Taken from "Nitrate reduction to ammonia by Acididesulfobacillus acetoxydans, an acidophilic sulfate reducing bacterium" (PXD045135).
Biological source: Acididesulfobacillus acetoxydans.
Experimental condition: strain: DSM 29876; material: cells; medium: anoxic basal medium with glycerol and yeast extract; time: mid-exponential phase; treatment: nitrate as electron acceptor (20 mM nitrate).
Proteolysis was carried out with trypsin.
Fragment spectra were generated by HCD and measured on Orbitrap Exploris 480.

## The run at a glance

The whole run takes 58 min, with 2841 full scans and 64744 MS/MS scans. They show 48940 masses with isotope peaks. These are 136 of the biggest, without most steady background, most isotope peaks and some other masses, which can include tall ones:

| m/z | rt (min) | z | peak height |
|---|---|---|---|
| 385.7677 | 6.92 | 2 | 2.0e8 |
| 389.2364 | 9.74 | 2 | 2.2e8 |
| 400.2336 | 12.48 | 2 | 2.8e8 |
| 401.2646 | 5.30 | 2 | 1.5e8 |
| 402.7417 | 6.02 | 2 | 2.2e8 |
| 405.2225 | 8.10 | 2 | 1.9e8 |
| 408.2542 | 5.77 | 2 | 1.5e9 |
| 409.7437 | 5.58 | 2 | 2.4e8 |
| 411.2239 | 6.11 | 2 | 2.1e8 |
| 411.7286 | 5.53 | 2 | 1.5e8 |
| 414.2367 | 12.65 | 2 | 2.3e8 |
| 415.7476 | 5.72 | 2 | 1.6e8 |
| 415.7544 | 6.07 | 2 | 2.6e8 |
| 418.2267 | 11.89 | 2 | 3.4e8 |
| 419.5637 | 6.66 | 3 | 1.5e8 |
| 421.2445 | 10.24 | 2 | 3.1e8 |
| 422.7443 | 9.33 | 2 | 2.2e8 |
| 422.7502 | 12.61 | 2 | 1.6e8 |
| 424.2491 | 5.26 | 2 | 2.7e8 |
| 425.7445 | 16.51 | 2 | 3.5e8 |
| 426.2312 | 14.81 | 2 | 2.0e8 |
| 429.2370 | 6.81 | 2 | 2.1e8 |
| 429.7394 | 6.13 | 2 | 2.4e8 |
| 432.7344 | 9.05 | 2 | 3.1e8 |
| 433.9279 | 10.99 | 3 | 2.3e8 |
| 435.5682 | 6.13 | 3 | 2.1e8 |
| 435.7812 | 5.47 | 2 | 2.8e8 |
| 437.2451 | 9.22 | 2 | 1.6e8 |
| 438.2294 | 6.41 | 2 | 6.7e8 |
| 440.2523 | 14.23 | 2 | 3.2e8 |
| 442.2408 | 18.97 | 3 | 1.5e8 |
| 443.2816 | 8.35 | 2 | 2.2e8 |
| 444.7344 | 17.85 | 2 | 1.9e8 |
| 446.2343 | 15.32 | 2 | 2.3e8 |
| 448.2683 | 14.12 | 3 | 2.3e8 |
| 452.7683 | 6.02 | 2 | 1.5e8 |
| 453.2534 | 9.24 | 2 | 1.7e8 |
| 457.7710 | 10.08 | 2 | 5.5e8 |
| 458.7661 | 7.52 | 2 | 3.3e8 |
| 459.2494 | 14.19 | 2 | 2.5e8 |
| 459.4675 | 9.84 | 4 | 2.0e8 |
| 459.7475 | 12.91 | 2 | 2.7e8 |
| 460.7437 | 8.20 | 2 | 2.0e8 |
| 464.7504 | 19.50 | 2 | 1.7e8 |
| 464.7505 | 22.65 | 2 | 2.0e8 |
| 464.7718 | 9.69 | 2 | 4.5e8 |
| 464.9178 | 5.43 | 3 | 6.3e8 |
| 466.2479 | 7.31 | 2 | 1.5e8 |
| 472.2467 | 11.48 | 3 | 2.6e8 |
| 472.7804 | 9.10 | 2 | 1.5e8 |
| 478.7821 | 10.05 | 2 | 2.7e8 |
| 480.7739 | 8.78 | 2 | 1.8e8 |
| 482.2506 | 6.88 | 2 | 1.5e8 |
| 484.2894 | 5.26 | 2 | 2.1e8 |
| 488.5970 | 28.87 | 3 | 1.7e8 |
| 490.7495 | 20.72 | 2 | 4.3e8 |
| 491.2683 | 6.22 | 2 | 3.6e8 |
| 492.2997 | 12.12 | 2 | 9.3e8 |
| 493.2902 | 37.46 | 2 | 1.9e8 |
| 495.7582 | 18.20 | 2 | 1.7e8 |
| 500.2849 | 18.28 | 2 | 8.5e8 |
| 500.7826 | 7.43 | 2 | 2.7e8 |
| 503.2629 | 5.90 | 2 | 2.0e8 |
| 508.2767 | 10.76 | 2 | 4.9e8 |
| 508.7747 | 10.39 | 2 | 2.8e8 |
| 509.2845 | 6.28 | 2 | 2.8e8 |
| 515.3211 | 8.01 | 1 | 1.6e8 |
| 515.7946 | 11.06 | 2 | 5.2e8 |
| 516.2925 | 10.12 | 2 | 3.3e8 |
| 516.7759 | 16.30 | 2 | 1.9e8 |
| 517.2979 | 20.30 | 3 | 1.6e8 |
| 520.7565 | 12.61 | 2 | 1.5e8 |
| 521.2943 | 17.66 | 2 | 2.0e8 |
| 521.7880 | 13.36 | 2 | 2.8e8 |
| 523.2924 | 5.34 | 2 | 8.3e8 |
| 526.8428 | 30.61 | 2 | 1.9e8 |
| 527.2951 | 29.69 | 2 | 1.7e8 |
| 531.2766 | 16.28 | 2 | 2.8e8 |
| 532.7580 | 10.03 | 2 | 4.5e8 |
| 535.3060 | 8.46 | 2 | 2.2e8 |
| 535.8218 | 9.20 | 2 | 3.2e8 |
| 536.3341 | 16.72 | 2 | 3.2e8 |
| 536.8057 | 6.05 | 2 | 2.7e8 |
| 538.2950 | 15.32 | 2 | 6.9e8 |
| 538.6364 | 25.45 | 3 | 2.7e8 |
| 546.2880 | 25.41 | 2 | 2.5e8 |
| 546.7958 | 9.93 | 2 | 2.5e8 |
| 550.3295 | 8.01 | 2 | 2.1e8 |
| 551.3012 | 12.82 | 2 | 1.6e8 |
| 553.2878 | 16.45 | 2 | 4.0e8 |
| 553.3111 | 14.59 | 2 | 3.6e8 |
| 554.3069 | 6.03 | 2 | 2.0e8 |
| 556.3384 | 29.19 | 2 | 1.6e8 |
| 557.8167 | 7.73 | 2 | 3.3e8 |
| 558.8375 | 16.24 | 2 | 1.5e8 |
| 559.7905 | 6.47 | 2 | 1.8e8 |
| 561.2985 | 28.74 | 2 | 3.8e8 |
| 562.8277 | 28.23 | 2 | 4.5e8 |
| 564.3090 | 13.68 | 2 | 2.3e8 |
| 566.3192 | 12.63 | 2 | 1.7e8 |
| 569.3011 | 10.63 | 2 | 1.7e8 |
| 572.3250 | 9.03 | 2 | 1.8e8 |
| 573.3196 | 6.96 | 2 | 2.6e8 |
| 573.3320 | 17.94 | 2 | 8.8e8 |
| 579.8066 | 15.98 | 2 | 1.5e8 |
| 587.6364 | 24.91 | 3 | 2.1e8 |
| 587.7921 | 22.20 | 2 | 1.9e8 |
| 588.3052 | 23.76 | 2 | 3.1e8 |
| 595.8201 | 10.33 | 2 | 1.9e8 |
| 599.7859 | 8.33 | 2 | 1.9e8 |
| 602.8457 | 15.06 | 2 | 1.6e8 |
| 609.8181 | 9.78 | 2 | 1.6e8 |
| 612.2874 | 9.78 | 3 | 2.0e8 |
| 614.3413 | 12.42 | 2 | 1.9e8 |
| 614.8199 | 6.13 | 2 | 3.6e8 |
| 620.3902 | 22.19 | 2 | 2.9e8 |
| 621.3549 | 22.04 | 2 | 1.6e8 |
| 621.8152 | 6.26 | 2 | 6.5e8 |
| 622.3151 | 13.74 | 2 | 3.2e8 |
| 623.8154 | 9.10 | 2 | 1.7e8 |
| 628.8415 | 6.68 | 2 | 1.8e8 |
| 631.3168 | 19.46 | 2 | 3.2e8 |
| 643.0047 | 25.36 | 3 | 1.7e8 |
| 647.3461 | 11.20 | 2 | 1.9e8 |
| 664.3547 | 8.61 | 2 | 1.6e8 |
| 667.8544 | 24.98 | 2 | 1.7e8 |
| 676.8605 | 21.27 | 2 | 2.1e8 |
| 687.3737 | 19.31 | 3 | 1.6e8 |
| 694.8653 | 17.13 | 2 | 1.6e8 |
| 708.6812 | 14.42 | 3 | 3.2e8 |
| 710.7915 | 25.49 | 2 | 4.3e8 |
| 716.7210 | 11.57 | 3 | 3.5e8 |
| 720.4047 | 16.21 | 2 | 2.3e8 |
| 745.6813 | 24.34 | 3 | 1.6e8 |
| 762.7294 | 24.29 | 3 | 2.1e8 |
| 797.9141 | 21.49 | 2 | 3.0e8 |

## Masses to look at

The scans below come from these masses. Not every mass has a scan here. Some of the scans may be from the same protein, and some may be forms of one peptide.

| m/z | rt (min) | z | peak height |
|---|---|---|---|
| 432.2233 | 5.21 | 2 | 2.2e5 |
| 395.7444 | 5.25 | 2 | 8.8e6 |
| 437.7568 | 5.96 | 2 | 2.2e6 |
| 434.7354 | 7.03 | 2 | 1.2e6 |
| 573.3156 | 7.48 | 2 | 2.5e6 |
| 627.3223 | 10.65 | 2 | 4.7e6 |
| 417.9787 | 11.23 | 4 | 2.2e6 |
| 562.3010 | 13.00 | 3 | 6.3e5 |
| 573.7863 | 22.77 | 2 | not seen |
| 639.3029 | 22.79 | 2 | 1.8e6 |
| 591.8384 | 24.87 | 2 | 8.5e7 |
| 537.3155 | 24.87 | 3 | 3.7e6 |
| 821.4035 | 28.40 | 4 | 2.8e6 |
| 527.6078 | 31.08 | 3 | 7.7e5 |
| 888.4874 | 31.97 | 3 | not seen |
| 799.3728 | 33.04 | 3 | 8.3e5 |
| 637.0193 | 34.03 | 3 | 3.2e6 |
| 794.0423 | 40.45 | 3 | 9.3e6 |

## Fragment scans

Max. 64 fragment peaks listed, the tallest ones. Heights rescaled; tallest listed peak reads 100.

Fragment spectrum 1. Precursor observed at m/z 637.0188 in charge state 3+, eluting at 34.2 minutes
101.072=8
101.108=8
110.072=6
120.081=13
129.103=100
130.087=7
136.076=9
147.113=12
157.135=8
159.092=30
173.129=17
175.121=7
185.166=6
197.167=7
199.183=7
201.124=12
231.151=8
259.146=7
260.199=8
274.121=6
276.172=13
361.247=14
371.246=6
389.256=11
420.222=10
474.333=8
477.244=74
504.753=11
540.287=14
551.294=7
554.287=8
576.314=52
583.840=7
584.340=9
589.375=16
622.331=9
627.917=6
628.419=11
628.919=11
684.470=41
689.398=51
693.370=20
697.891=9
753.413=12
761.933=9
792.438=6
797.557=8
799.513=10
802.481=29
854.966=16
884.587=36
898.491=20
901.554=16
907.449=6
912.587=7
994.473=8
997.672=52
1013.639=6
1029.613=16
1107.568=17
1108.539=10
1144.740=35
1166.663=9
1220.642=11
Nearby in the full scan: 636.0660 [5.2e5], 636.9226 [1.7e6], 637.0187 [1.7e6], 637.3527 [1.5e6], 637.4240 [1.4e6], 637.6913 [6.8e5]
Candidates:
- LSWQDIHQVILVGGSTR: 0.99
Source protein: Chaperone protein DnaK (dnaK, A0A8S0WDN3)
Ion assignments: y5 477.24 | y6 576.31 | y7 689.40 | Imm-W 159.09 | y8 802.48 | y16^2+ 898.49 | a2 173.13 | b9 1107.57 | y15^2+ 854.97 | y10 1029.61 | y9 901.55 | y2 276.17 | y14-17^2+ 753.41 | b2 201.12 | b8^2+ 504.75 | b10 1220.64 | y4 420.22 | y14^2+ 761.93 | y13^2+ 697.89 | y11^2+ iso1 584.34 | y11 1166.66 | b9^2+ 554.29 | Imm-Q 101.07 | y11^2+ 583.84 | y2-17 259.15 | y1 175.12 | Imm-H 110.07 | SW internal 274.12
Apparently also in the isolation window: KFLSLPIITLK (2+), giving y1 147.11 | y2 260.20 | y3 361.25 | b3 389.26 | y4 474.33 | b5 589.38 | y6 684.47 | y7 797.56 | b7 799.51 | y8 884.59 | y9 997.67 | y10 1144.74

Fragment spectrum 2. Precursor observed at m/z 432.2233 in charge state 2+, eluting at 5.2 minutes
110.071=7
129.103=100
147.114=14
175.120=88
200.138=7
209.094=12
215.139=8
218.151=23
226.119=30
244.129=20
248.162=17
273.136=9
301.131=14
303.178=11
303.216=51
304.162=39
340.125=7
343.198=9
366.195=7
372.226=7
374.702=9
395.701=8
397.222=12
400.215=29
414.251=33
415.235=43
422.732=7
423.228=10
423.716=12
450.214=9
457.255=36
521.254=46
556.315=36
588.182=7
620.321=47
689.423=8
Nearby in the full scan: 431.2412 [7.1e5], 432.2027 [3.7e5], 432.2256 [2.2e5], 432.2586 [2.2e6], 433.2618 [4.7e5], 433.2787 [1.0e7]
Candidates:
- DKVAM[+15.9949]QR: 0.90
Source protein: Chaperone protein DnaK (dnaK, A0A8S0WDN3)
Ion assignments: y1 175.12 | y5 620.32 | y4 521.25 | y4-64 457.26 | b2-18 226.12 | b2 244.13 | precursor-17^2+ 423.72 | y2 303.18 | y3 450.21 | b3 343.20 | y6-17^2+ 366.20

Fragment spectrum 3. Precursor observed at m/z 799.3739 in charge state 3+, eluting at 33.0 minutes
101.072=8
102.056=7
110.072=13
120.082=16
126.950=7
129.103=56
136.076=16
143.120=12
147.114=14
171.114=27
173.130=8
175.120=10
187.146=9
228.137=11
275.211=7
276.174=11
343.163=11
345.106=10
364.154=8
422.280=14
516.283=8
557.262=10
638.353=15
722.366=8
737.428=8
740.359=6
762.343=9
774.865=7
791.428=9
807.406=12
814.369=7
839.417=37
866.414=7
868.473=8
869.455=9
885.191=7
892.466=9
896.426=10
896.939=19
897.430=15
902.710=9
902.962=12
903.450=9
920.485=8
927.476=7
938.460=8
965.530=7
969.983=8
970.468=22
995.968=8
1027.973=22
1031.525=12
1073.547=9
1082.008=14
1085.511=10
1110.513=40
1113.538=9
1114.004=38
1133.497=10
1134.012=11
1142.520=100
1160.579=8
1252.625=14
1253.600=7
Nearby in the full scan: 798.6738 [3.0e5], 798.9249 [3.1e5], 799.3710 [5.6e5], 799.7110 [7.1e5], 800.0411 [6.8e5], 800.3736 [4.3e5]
Candidates:
- LGGDDFDQRVM[+15.9949]DYMVSEFKK: 0.98
Source protein: Chaperone protein DnaK (dnaK, A0A8S0WDN3)
Ion assignments: y1-18 129.10 | b2 171.11 | Imm-F 120.08 | Imm-Y 136.08 | y5 638.35 | y1 147.11 | y3 422.28 | y8 1031.53 | a2 143.12 | b3 228.14 | b4 343.16 | b10-18 1085.51 | y19-17^2+ 1133.50 | GGDD internal 345.11 | y14^2+ 896.43 | Imm-Q 101.07 | SEF internal 364.15 | y15^2+ 969.98 | y7 868.47 | y6 737.43 | y2 275.21 | Imm-E 102.06

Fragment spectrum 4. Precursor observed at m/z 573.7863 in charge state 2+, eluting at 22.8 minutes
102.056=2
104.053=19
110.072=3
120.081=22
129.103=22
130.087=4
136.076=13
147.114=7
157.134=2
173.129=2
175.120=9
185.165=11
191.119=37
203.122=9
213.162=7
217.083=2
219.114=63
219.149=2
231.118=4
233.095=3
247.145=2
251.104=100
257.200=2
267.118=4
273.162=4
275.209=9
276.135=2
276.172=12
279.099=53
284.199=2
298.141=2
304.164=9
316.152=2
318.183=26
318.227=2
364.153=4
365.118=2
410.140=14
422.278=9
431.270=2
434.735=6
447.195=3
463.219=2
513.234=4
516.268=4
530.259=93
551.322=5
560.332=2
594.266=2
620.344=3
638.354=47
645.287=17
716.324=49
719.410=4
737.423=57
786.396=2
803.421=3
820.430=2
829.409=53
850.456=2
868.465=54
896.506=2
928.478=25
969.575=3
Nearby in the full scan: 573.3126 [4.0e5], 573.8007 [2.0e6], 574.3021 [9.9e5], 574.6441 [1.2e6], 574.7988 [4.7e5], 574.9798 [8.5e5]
Compared with scan 3, this peptide measures about 1249.54 Da lighter. Shared peaks include that scan's y1, y2, y3, y5, y6 and y7.
Candidates:
- DYMVSEFKK: 0.90
Source protein: Chaperone protein DnaK (dnaK, A0A8S0WDN3)
Ion assignments: a2 251.10 | y6 737.42 | y7 868.47 | b2 279.10 | y5 638.35 | y1-18 129.10 | Imm-F 120.08 | Imm-M 104.05 | b3 410.14 | Imm-Y 136.08 | FK internal 276.17 | MV-28 internal 203.12 | y3 422.28 | y2 275.21 | y1 147.11 | y7^2+ 434.74 | y4 551.32 | MV internal 231.12 | SEF internal 364.15 | y1-17 130.09 | y8^2+ 516.27 | y6-18 719.41 | y5-18 620.34 | MVSE internal 447.20 | SE internal 217.08 | VSE internal 316.15 | VSEF internal 463.22 | VSE-18 internal 298.14 | Imm-E 102.06 | y2-18 257.20 | y7-18 850.46

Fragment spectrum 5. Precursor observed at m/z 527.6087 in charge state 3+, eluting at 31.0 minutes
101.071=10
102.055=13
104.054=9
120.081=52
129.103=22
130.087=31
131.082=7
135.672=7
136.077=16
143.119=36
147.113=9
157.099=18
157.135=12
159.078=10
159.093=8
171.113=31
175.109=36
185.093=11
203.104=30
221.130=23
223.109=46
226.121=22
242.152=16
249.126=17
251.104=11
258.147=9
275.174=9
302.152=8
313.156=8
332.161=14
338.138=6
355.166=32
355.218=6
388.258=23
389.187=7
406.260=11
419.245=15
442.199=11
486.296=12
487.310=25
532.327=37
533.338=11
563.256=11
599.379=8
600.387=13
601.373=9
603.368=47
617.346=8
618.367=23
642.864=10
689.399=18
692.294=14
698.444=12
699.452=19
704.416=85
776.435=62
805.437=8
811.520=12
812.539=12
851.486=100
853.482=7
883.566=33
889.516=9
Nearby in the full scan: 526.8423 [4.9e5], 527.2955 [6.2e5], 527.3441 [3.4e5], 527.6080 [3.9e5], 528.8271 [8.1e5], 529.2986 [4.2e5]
Candidates:
- SYSPQEISAMVLQK: 0.99
Source protein: Chaperone protein DnaK (dnaK, A0A8S0WDN3)
Ion assignments: y7 776.44 | a2 223.11 | PQE internal 355.17 | y1-17 130.09 | y3 388.26 | y5 618.37 | y1-18 129.10 | y6 689.40 | Imm-Y 136.08 | b6 692.29 | Imm-E 102.06 | b5 563.26 | SPQE internal 442.20 | b2 251.10 | Imm-Q 101.07 | y2-17 258.15 | y1 147.11 | y2 275.17 | y8 889.52 | Imm-M 104.05 | SAMV internal 389.19 | b3 338.14
Apparently also in the isolation window: TTFTALMLR (2+), giving b2 203.10 | y3 419.25 | y4 532.33 | y5 603.37 | y6 704.42 | y7 851.49

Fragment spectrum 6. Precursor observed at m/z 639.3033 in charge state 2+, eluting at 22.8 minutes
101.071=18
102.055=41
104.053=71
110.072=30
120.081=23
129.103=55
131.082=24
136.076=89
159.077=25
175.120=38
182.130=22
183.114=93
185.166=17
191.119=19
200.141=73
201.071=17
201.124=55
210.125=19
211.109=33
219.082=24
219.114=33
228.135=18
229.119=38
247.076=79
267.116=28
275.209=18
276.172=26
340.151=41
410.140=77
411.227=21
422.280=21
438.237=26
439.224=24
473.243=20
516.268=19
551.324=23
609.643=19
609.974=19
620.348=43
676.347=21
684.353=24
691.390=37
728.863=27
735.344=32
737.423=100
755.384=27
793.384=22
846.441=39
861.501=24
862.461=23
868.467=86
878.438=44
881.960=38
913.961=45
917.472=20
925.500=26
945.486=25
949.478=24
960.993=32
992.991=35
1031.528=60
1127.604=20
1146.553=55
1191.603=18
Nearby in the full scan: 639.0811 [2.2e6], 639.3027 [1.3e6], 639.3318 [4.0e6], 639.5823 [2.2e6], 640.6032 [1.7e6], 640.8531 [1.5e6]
Against scan 4, this peptide measures about 131.03 Da heavier. Shared peaks include that scan's y2, y3, y4, y6, y7 and y8^2+. Shifted by that mass: that scan's b2 to 410.14 (b3 here).
Candidates:
- MDYMVSEFKK: 0.99
Source protein: Chaperone protein DnaK (dnaK, A0A8S0WDN3)
Ion assignments: y6 737.42 | Imm-Y 136.08 | y7 868.47 | b2 247.08 | b3 410.14 | Imm-M 104.05 | y8 1031.53 | y9 1146.55 | y1-18 129.10 | y5-18 620.35 | Imm-E 102.06 | a2 219.08 | y4 551.32 | Imm-F 120.08 | y3 422.28 | y8^2+ 516.27 | y2 275.21

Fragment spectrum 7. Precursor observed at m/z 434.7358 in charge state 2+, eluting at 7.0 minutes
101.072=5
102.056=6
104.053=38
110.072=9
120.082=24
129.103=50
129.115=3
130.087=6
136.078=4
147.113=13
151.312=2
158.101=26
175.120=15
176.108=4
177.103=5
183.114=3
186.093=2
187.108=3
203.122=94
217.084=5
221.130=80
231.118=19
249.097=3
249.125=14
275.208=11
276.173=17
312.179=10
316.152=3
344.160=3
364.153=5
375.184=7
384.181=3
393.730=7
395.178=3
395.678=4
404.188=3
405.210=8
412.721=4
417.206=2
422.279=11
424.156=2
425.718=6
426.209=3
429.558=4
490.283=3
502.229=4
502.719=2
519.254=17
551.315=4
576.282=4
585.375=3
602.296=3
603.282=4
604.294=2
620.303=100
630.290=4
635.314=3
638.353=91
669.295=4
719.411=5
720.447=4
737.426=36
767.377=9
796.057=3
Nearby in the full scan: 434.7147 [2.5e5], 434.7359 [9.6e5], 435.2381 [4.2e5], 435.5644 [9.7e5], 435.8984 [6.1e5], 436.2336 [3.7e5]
Against scan 4, this peptide measures about 278.10 Da lighter. The peaks in common include that scan's y1, y2, y3, y4, y5 and y6.
Candidates:
- MVSEFKK: 0.99
Source protein: Chaperone protein DnaK (dnaK, A0A8S0WDN3)
Ion assignments: a2 203.12 | y5 638.35 | y1-18 129.10 | Imm-M 104.05 | y6 737.43 | Imm-F 120.08 | b2 231.12 | FK internal 276.17 | y1 147.11 | y3 422.28 | y2 275.21 | y1-17 130.09 | Imm-E 102.06 | SE internal 217.08 | y6-18 719.41 | SEF internal 364.15 | y4 551.32 | VS internal 187.11 | VSE internal 316.15

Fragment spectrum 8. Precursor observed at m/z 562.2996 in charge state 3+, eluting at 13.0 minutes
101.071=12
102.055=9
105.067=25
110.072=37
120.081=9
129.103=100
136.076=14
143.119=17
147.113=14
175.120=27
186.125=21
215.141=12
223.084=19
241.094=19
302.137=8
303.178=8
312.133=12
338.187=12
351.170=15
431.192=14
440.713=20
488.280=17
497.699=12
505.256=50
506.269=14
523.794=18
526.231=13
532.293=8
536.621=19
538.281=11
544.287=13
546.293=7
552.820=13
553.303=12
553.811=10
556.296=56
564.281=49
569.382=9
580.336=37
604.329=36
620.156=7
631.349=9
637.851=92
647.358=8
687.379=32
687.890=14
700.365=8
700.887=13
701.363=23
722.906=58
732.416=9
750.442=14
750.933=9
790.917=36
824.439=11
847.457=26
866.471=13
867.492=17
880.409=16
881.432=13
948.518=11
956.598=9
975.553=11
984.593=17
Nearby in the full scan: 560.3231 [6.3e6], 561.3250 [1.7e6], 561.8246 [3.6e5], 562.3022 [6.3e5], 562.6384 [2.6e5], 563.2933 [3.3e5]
Candidates:
- SH[+15.9949]AVDLAKDKVAMQR: 0.75
Source protein: Chaperone protein DnaK (dnaK, A0A8S0WDN3), if the peptide is right
Ion assignments: y11^2+ 637.85 | y13^2+ 722.91 | precursor-18^3+ 556.30 | y4 505.26 | Imm-H 110.07 | y10^2+ 580.34 | y5 604.33 | y14-17^2+ 790.92 | y12^2+ 687.38 | y1 175.12 | y7 847.46 | b2-18 223.08 | b2 241.09 | y9^2+ 523.79 | y8^2+ 488.28 | b5 526.23 | Imm-Q 101.07 | b3 312.13 | y8 975.55 | y6 732.42 | y2 303.18 | b10-18^2+ 532.29

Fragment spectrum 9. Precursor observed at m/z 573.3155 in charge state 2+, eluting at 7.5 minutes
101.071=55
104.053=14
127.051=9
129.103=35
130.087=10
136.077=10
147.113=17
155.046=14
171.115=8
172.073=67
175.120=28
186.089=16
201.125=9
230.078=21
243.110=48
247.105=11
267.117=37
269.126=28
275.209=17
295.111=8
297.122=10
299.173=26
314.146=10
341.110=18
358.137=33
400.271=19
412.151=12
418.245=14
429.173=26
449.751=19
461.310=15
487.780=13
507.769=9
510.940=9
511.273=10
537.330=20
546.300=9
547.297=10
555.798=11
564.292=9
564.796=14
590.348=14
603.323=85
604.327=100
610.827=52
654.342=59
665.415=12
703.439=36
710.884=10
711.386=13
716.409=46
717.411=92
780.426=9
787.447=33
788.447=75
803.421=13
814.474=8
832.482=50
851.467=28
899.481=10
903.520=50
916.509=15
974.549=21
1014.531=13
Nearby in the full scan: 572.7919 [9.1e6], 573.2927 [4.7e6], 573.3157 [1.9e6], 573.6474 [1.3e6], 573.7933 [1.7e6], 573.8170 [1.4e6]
Candidates:
- GNAAELESVKK: 0.99
Source protein: Chaperone protein DnaK (dnaK, A0A8S0WDN3)
Ion assignments: b2 172.07 | y8 903.52 | y7 832.48 | b3 243.11 | y6 703.44 | y1-18 129.10 | y9 974.55 | y2 275.21 | y1 147.11 | y4 461.31 | y5 590.35 | b2-17 155.05 | precursor-17^2+ 564.80 | y9^2+ 487.78 | b4-17 297.12 | b4 314.15 | y1-17 130.09 | y7-18 814.47
Apparently also in the isolation window: DNQALGQTAAR (2+), giving y1 175.12 | b2 230.08 | b3 358.14 | y4 418.25 | b4 429.17 | y5 546.30 | y6 603.32 | y7 716.41 | y8 787.45

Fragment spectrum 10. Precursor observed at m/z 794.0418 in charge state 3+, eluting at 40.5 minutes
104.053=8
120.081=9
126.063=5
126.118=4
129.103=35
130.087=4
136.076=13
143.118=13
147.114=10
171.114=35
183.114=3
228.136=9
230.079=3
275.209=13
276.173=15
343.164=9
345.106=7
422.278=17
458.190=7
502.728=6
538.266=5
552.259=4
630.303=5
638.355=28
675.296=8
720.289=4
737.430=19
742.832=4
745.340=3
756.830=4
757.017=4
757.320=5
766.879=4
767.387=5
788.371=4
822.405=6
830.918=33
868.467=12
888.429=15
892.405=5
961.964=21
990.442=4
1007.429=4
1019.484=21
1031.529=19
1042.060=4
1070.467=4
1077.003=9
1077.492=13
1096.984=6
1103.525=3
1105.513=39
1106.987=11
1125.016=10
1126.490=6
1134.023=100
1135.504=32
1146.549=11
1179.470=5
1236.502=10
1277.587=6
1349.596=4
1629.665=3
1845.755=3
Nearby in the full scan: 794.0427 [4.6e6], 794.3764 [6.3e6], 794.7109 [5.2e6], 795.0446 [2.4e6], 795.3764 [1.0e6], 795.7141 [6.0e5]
Relative to scan 3, the neutral mass is about 16.00 Da lighter. Recurring here: that scan's b4, y1, y2, y3, y5, y6, y7 and y8. Shifted by that mass, divided by the ion's charge: that scan's y14^2+ to 888.43, y15^2+ to 961.96.
Candidates:
- LGGDDFDQRVMDYMVSEFKK: 0.99
Source protein: Chaperone protein DnaK (dnaK, A0A8S0WDN3)
Ion assignments: y19^2+ 1134.02 | y18^2+ 1105.51 | y1-18 129.10 | b2 171.11 | y13^2+ 830.92 | y5 638.36 | y16^2+ 1019.48 | y15^2+ 961.96 | y6 737.43 | y8 1031.53 | y3 422.28 | FK internal 276.17 | y14^2+ 888.43 | y2 275.21 | Imm-Y 136.08 | a2 143.12 | y7 868.47 | y9 1146.55 | y19-18^2+ 1125.02 | y1 147.11 | Imm-F 120.08 | b4 343.16 | b3 228.14 | y17^2+ 1077.00 | b12^2+ 675.30 | Imm-M 104.05 | GGDD internal 345.11 | b5 458.19 | b9^2+ 502.73 | y13-17^2+ 822.41 | y10 1277.59 | y18-17^2+ 1096.98 | y12^2+ iso1 767.39 | y10-18^2+ 630.30 | b12 1349.60 | y1-17 130.09 | y12^2+ 766.88 | b13^2+ 756.83 | precursor-17^3+ 788.37 | b7 720.29 | b10^2+ 552.26 | b10 1103.53 | GGD internal 230.08

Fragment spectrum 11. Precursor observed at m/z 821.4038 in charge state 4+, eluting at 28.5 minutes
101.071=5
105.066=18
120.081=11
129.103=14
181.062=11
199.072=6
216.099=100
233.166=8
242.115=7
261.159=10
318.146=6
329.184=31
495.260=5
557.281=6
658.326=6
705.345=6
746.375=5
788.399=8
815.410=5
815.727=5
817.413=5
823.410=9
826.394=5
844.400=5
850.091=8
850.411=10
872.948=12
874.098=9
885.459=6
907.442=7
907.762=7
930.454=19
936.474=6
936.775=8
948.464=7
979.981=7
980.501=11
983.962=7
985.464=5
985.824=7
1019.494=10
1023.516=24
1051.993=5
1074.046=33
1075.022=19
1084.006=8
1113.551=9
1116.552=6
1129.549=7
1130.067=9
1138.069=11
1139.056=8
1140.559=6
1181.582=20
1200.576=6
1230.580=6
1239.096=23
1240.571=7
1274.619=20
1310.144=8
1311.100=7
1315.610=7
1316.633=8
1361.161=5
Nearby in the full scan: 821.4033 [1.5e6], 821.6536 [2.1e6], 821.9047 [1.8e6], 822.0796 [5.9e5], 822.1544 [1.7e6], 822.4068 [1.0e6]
Candidates:
- SQIFSTAADSQTSVDVHVLQGEREMAAYNK: 0.99
Source protein: Chaperone protein DnaK (dnaK, A0A8S0WDN3)
Ion assignments: b2 216.10 | y19^2+ 1074.05 | b3 329.18 | y18^2+ 1023.52 | y22^2+ 1239.10 | y21^2+ 1181.58 | y23^2+ 1274.62 | y16^2+ 930.45 | y1-18 129.10 | y15^2+ 872.95 | Imm-F 120.08 | y20^2+ 1138.07 | y2 261.16 | y14^2+ 823.41 | b8-18 788.40 | y23^3+ 850.09 | y24^2+ 1310.14 | y17^2+ 979.98 | y25^3+ 907.44 | y20-17^2+ 1129.55 | y22-17^2+ 1230.58 | y12^2+ 705.35 | b2-17 199.07 | y13-17^2+ 746.38 | y22^3+ 826.39 | y27^3+ 985.46 | y4 495.26 | Imm-Q 101.07

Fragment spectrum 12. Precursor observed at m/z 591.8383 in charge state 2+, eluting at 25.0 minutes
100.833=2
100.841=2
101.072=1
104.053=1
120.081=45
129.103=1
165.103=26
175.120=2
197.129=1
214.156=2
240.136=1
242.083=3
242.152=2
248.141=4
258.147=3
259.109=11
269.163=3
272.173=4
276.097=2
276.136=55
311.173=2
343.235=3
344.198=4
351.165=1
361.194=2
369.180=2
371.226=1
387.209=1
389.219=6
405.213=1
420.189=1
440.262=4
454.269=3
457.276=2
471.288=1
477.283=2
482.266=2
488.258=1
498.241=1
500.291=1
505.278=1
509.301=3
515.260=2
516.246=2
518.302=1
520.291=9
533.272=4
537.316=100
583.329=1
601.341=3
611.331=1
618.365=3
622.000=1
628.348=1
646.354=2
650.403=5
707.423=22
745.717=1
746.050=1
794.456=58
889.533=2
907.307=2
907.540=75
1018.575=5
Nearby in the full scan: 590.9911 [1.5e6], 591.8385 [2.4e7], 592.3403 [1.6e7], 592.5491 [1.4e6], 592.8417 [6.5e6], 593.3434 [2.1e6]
Candidates:
- FQLSGIPPAPR: 0.99
Source protein: Chaperone protein DnaK (dnaK, A0A8S0WDN3)
Ion assignments: y5 537.32 | y9 907.54 | y8 794.46 | b2 276.14 | Imm-F 120.08 | y7 707.42 | b2-17 259.11 | y5-17 520.29 | b3 389.22 | y6 650.40 | y10-17 1018.58 | b5 533.27 | y4 440.26 | y2 272.17 | a2 248.14 | LSG internal 258.15 | a6 618.37 | y9^2+ 454.27 | y5^2+ 269.16 | y10-18^2+ 509.30 | QL-28 internal 214.16 | QL internal 242.15 | b6 646.35 | y1 175.12 | b5-18 515.26 | y9-18 889.53 | b5-17 516.25 | y10^2+ 518.30 | b6-18 628.35 | Imm-Q 101.07 | LSG-18 internal 240.14 | precursor-17^2+ 583.33 | a5 505.28

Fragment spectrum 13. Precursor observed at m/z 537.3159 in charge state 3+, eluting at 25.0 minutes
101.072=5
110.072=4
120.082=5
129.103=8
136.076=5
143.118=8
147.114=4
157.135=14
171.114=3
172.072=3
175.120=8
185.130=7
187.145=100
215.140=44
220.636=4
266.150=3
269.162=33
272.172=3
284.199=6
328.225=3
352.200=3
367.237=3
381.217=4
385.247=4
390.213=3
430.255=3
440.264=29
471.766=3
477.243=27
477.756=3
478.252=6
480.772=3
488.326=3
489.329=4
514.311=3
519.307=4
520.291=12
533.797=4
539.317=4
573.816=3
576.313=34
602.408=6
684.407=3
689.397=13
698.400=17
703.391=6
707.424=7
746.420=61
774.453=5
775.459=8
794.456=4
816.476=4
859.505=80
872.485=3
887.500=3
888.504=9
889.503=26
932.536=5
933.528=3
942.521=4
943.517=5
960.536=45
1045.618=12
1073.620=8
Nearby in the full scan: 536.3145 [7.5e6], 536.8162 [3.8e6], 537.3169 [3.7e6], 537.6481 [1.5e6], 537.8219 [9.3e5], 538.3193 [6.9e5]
Against scan 12, this peptide measures about 427.26 Da heavier. The peaks in common include that scan's y1, y2, y4, y5^2+, y7 and y8. Moved by the same mass: scan 12's b2 to 703.39 (b6 here), b3 to 816.48 (b7 here), b5 to 960.54 (b9 here), b6 to 1073.62 (b10 here).
Candidates:
- TLGRFQLSGIPPAPR: 0.99
Source protein: Chaperone protein DnaK (dnaK, A0A8S0WDN3)
Ion assignments: a2 187.15 | b9 960.54 | b2 215.14 | y5^2+ 269.16 | y4 440.26 | y13^2+ 698.40 | y13-18^2+ 689.40 | a10 1045.62 | y5-17 520.29 | LG-28 internal 143.12 | b10 1073.62 | y1 175.12 | y7 707.42 | b6 703.39 | Imm-Q 101.07 | b9-18 iso1 943.52 | a9 932.54 | Imm-F 120.08 | y8 794.46 | b7 816.48 | b9-18 942.52 | y4^2+ 220.64 | PPA internal 266.15 | y2 272.17 | b6^2+ 352.20 | b9-18^2+ 471.77 | b9^2+ 480.77 | LG internal 171.11
Apparently also in the isolation window: TILGLVSSQR (2+), giving b3 328.23 | b4 385.25 | y3 390.21 | y4 477.24 | y5 576.31 | y7 746.42 | y8 859.51

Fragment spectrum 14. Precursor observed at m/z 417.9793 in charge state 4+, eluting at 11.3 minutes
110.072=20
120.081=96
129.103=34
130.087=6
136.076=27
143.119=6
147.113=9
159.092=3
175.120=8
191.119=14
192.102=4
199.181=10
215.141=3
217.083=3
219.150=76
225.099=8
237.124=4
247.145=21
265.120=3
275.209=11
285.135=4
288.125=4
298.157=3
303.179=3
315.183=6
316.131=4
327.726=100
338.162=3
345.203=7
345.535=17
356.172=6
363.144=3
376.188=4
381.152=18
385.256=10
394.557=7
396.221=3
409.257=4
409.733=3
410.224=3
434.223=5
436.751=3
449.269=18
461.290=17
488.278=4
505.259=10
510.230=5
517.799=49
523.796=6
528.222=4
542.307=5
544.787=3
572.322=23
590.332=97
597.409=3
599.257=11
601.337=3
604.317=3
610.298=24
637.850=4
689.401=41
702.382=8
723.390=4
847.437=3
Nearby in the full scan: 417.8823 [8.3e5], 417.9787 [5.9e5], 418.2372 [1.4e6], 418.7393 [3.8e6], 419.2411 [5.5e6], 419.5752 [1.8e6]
Candidates:
- SHAVDLAKDKVAMQR: 0.90
Source protein: Chaperone protein DnaK (dnaK, A0A8S0WDN3)
Ion assignments: Imm-H 110.07 | y4 505.26 | y1 175.12 | b2 225.10 | y9^2+ 523.80 | y3 434.22 | b5 510.23 | y8^2+ 488.28 | y11^2+ 637.85 | y14^4+ 396.22 | y2 303.18 | y5 604.32 | y7 847.44

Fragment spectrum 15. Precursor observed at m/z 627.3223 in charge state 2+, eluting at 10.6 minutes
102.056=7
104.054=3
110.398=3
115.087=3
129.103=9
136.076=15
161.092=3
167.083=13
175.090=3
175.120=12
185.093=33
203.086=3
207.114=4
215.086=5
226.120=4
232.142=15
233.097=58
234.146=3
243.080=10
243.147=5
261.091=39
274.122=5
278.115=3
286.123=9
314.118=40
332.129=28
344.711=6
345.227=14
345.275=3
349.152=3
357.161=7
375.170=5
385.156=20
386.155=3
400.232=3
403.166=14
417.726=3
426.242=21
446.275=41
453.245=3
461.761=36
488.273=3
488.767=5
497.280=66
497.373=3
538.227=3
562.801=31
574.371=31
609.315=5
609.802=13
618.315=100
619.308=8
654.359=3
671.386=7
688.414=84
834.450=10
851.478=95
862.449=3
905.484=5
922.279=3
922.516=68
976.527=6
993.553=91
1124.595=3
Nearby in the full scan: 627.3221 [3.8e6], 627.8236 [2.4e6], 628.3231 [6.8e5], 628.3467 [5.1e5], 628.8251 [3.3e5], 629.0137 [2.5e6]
Candidates:
- EMAAYNKTLGR: 0.99
Source protein: Chaperone protein DnaK (dnaK, A0A8S0WDN3)
Ion assignments: precursor-18^2+ 618.32 | y7 851.48 | y9 993.55 | y6 688.41 | y8 922.52 | y9^2+ 497.28 | a2 233.10 | y4 446.28 | b3-18 314.12 | b2 261.09 | y8^2+ 461.76 | y10^2+ 562.80 | y5 574.37 | b3 332.13 | y7^2+ 426.24 | b4-18 385.16 | Imm-Y 136.08 | y2 232.14 | y3 345.23 | b4 403.17 | y1 175.12 | b2-18 243.08 | y7-17 834.45 | y6-17 671.39 | a1 102.06 | y9-17 976.53 | y6^2+ 344.71 | y8-17 905.48 | MAA internal 274.12 | a4 375.17 | y9-17^2+ 488.77 | NK internal 243.15 | Imm-M 104.05 | y9-18^2+ 488.27 | y10 1124.60 | MA-28 internal 175.09 | AYN internal 349.15 | y8-17^2+ 453.25 | MA internal 203.09 | y7-17^2+ 417.73 | YN internal 278.12

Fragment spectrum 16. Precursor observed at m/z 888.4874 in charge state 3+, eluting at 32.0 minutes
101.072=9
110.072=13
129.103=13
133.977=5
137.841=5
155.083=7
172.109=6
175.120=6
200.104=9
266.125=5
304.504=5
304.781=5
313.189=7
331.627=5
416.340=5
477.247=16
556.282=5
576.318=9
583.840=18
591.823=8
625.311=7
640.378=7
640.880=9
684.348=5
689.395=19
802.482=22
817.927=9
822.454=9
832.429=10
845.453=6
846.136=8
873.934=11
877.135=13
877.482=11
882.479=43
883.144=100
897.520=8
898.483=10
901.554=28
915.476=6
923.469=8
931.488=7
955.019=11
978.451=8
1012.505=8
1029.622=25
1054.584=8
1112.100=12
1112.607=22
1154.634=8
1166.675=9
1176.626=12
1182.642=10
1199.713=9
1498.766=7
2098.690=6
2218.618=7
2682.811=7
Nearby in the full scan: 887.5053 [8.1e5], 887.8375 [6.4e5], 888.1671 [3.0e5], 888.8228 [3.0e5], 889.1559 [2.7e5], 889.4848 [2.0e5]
Compared with scan 1, the neutral mass is about 754.41 Da heavier. Recurring here: that scan's y6, y7, y8, y9, y10, y11, y11^2+ and y16^2+. Shifted by that mass, divided by the ion's charge: that scan's b9^2+ to 931.49 (b16^2+ here).
Candidates:
- QALQDAKLSWQDIHQVILVGGSTR: 0.99
Source protein: Chaperone protein DnaK (dnaK, A0A8S0WDN3)
Ion assignments: precursor-18^3+ 882.48 | y9 901.55 | y10 1029.62 | y8 802.48 | y20^2+ iso1 1112.61 | y7 689.40 | y11^2+ 583.84 | y5 477.25 | Imm-H 110.07 | y20^2+ 1112.10 | y17^2+ 955.02 | y16^2+ 898.48 | y12^2+ iso1 640.88 | a1 101.07 | b2 200.10 | y6 576.32 | y11 1166.68 | b14^2+ 817.93 | y19^2+ 1054.58 | y12^2+ 640.38 | b16^2+ 931.49 | b3 313.19 | a2 172.11 | y1 175.12 | b12-17^2+ 684.35 | b5 556.28 | HQ internal 266.13

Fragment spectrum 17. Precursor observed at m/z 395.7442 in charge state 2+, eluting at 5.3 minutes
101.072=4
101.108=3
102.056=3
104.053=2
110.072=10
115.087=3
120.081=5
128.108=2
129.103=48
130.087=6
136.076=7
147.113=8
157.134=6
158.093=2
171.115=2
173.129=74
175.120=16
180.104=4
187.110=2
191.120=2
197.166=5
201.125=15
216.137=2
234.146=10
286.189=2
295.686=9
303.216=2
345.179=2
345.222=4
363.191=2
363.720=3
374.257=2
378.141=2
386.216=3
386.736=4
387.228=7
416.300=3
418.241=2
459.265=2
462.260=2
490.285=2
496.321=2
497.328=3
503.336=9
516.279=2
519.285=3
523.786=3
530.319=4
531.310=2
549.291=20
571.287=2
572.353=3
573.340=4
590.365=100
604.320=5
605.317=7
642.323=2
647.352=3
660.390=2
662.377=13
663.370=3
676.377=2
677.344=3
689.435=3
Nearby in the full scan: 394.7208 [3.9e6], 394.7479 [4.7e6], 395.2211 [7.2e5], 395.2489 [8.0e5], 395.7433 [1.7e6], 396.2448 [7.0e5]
Candidates:
- TVSSIKR: 0.99
Source protein: Chaperone protein DnaK (dnaK, A0A8S0WDN3)
Ion assignments: y5 590.37 | a2 173.13 | y1 175.12 | b2 201.13 | y4 503.34 | y5^2+ 295.69 | precursor-17^2+ 387.23 | precursor-18^2+ 386.74 | y6^2+ 345.22 | y5-17 573.34 | y5-18 572.35 | Imm-K 101.11 | y3 416.30 | y6 689.44 | VS internal 187.11 | y1-17 158.09 | y2-17 286.19 | y2 303.22

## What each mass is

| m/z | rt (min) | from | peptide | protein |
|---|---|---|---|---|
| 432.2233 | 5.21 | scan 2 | DKVAM[+15.9949]QR | dnaK |
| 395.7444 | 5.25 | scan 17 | TVSSIKR | dnaK |
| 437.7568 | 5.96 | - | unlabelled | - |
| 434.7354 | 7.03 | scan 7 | MVSEFKK | dnaK |
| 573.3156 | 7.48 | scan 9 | GNAAELESVKK | dnaK |
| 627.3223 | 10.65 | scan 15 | EMAAYNKTLGR | dnaK |
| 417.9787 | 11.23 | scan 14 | SHAVDLAKDKVAMQR | dnaK |
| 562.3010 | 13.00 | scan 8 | SH[+15.9949]AVDLAKDKVAMQR (uncertain) | dnaK, if the peptide is right |
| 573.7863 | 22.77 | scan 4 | DYMVSEFKK | dnaK |
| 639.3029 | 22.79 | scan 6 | MDYMVSEFKK | dnaK |
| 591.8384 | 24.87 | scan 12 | FQLSGIPPAPR | dnaK |
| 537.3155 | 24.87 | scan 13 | TLGRFQLSGIPPAPR | dnaK |
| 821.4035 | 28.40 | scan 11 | SQIFSTAADSQTSVDVHVLQGEREMAAYNK | dnaK |
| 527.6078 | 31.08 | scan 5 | SYSPQEISAMVLQK | dnaK |
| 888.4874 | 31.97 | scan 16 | QALQDAKLSWQDIHQVILVGGSTR | dnaK |
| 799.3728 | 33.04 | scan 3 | LGGDDFDQRVM[+15.9949]DYMVSEFKK | dnaK |
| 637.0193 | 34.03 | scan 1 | LSWQDIHQVILVGGSTR | dnaK |
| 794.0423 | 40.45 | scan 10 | LGGDDFDQRVMDYMVSEFKK | dnaK |

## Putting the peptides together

- Scans 1, 2, 3, 4, 5, 6, 7, 9, 10, 11, 12, 13, 14, 15, 16 and 17: 15 peptides of Chaperone protein DnaK (dnaK, A0A8S0WDN3). These scans cover residues 65-71, 85-98, 198-232, 293-316, 394-438 and 528-538 of its 615 residues. Scan 8 may belong here too.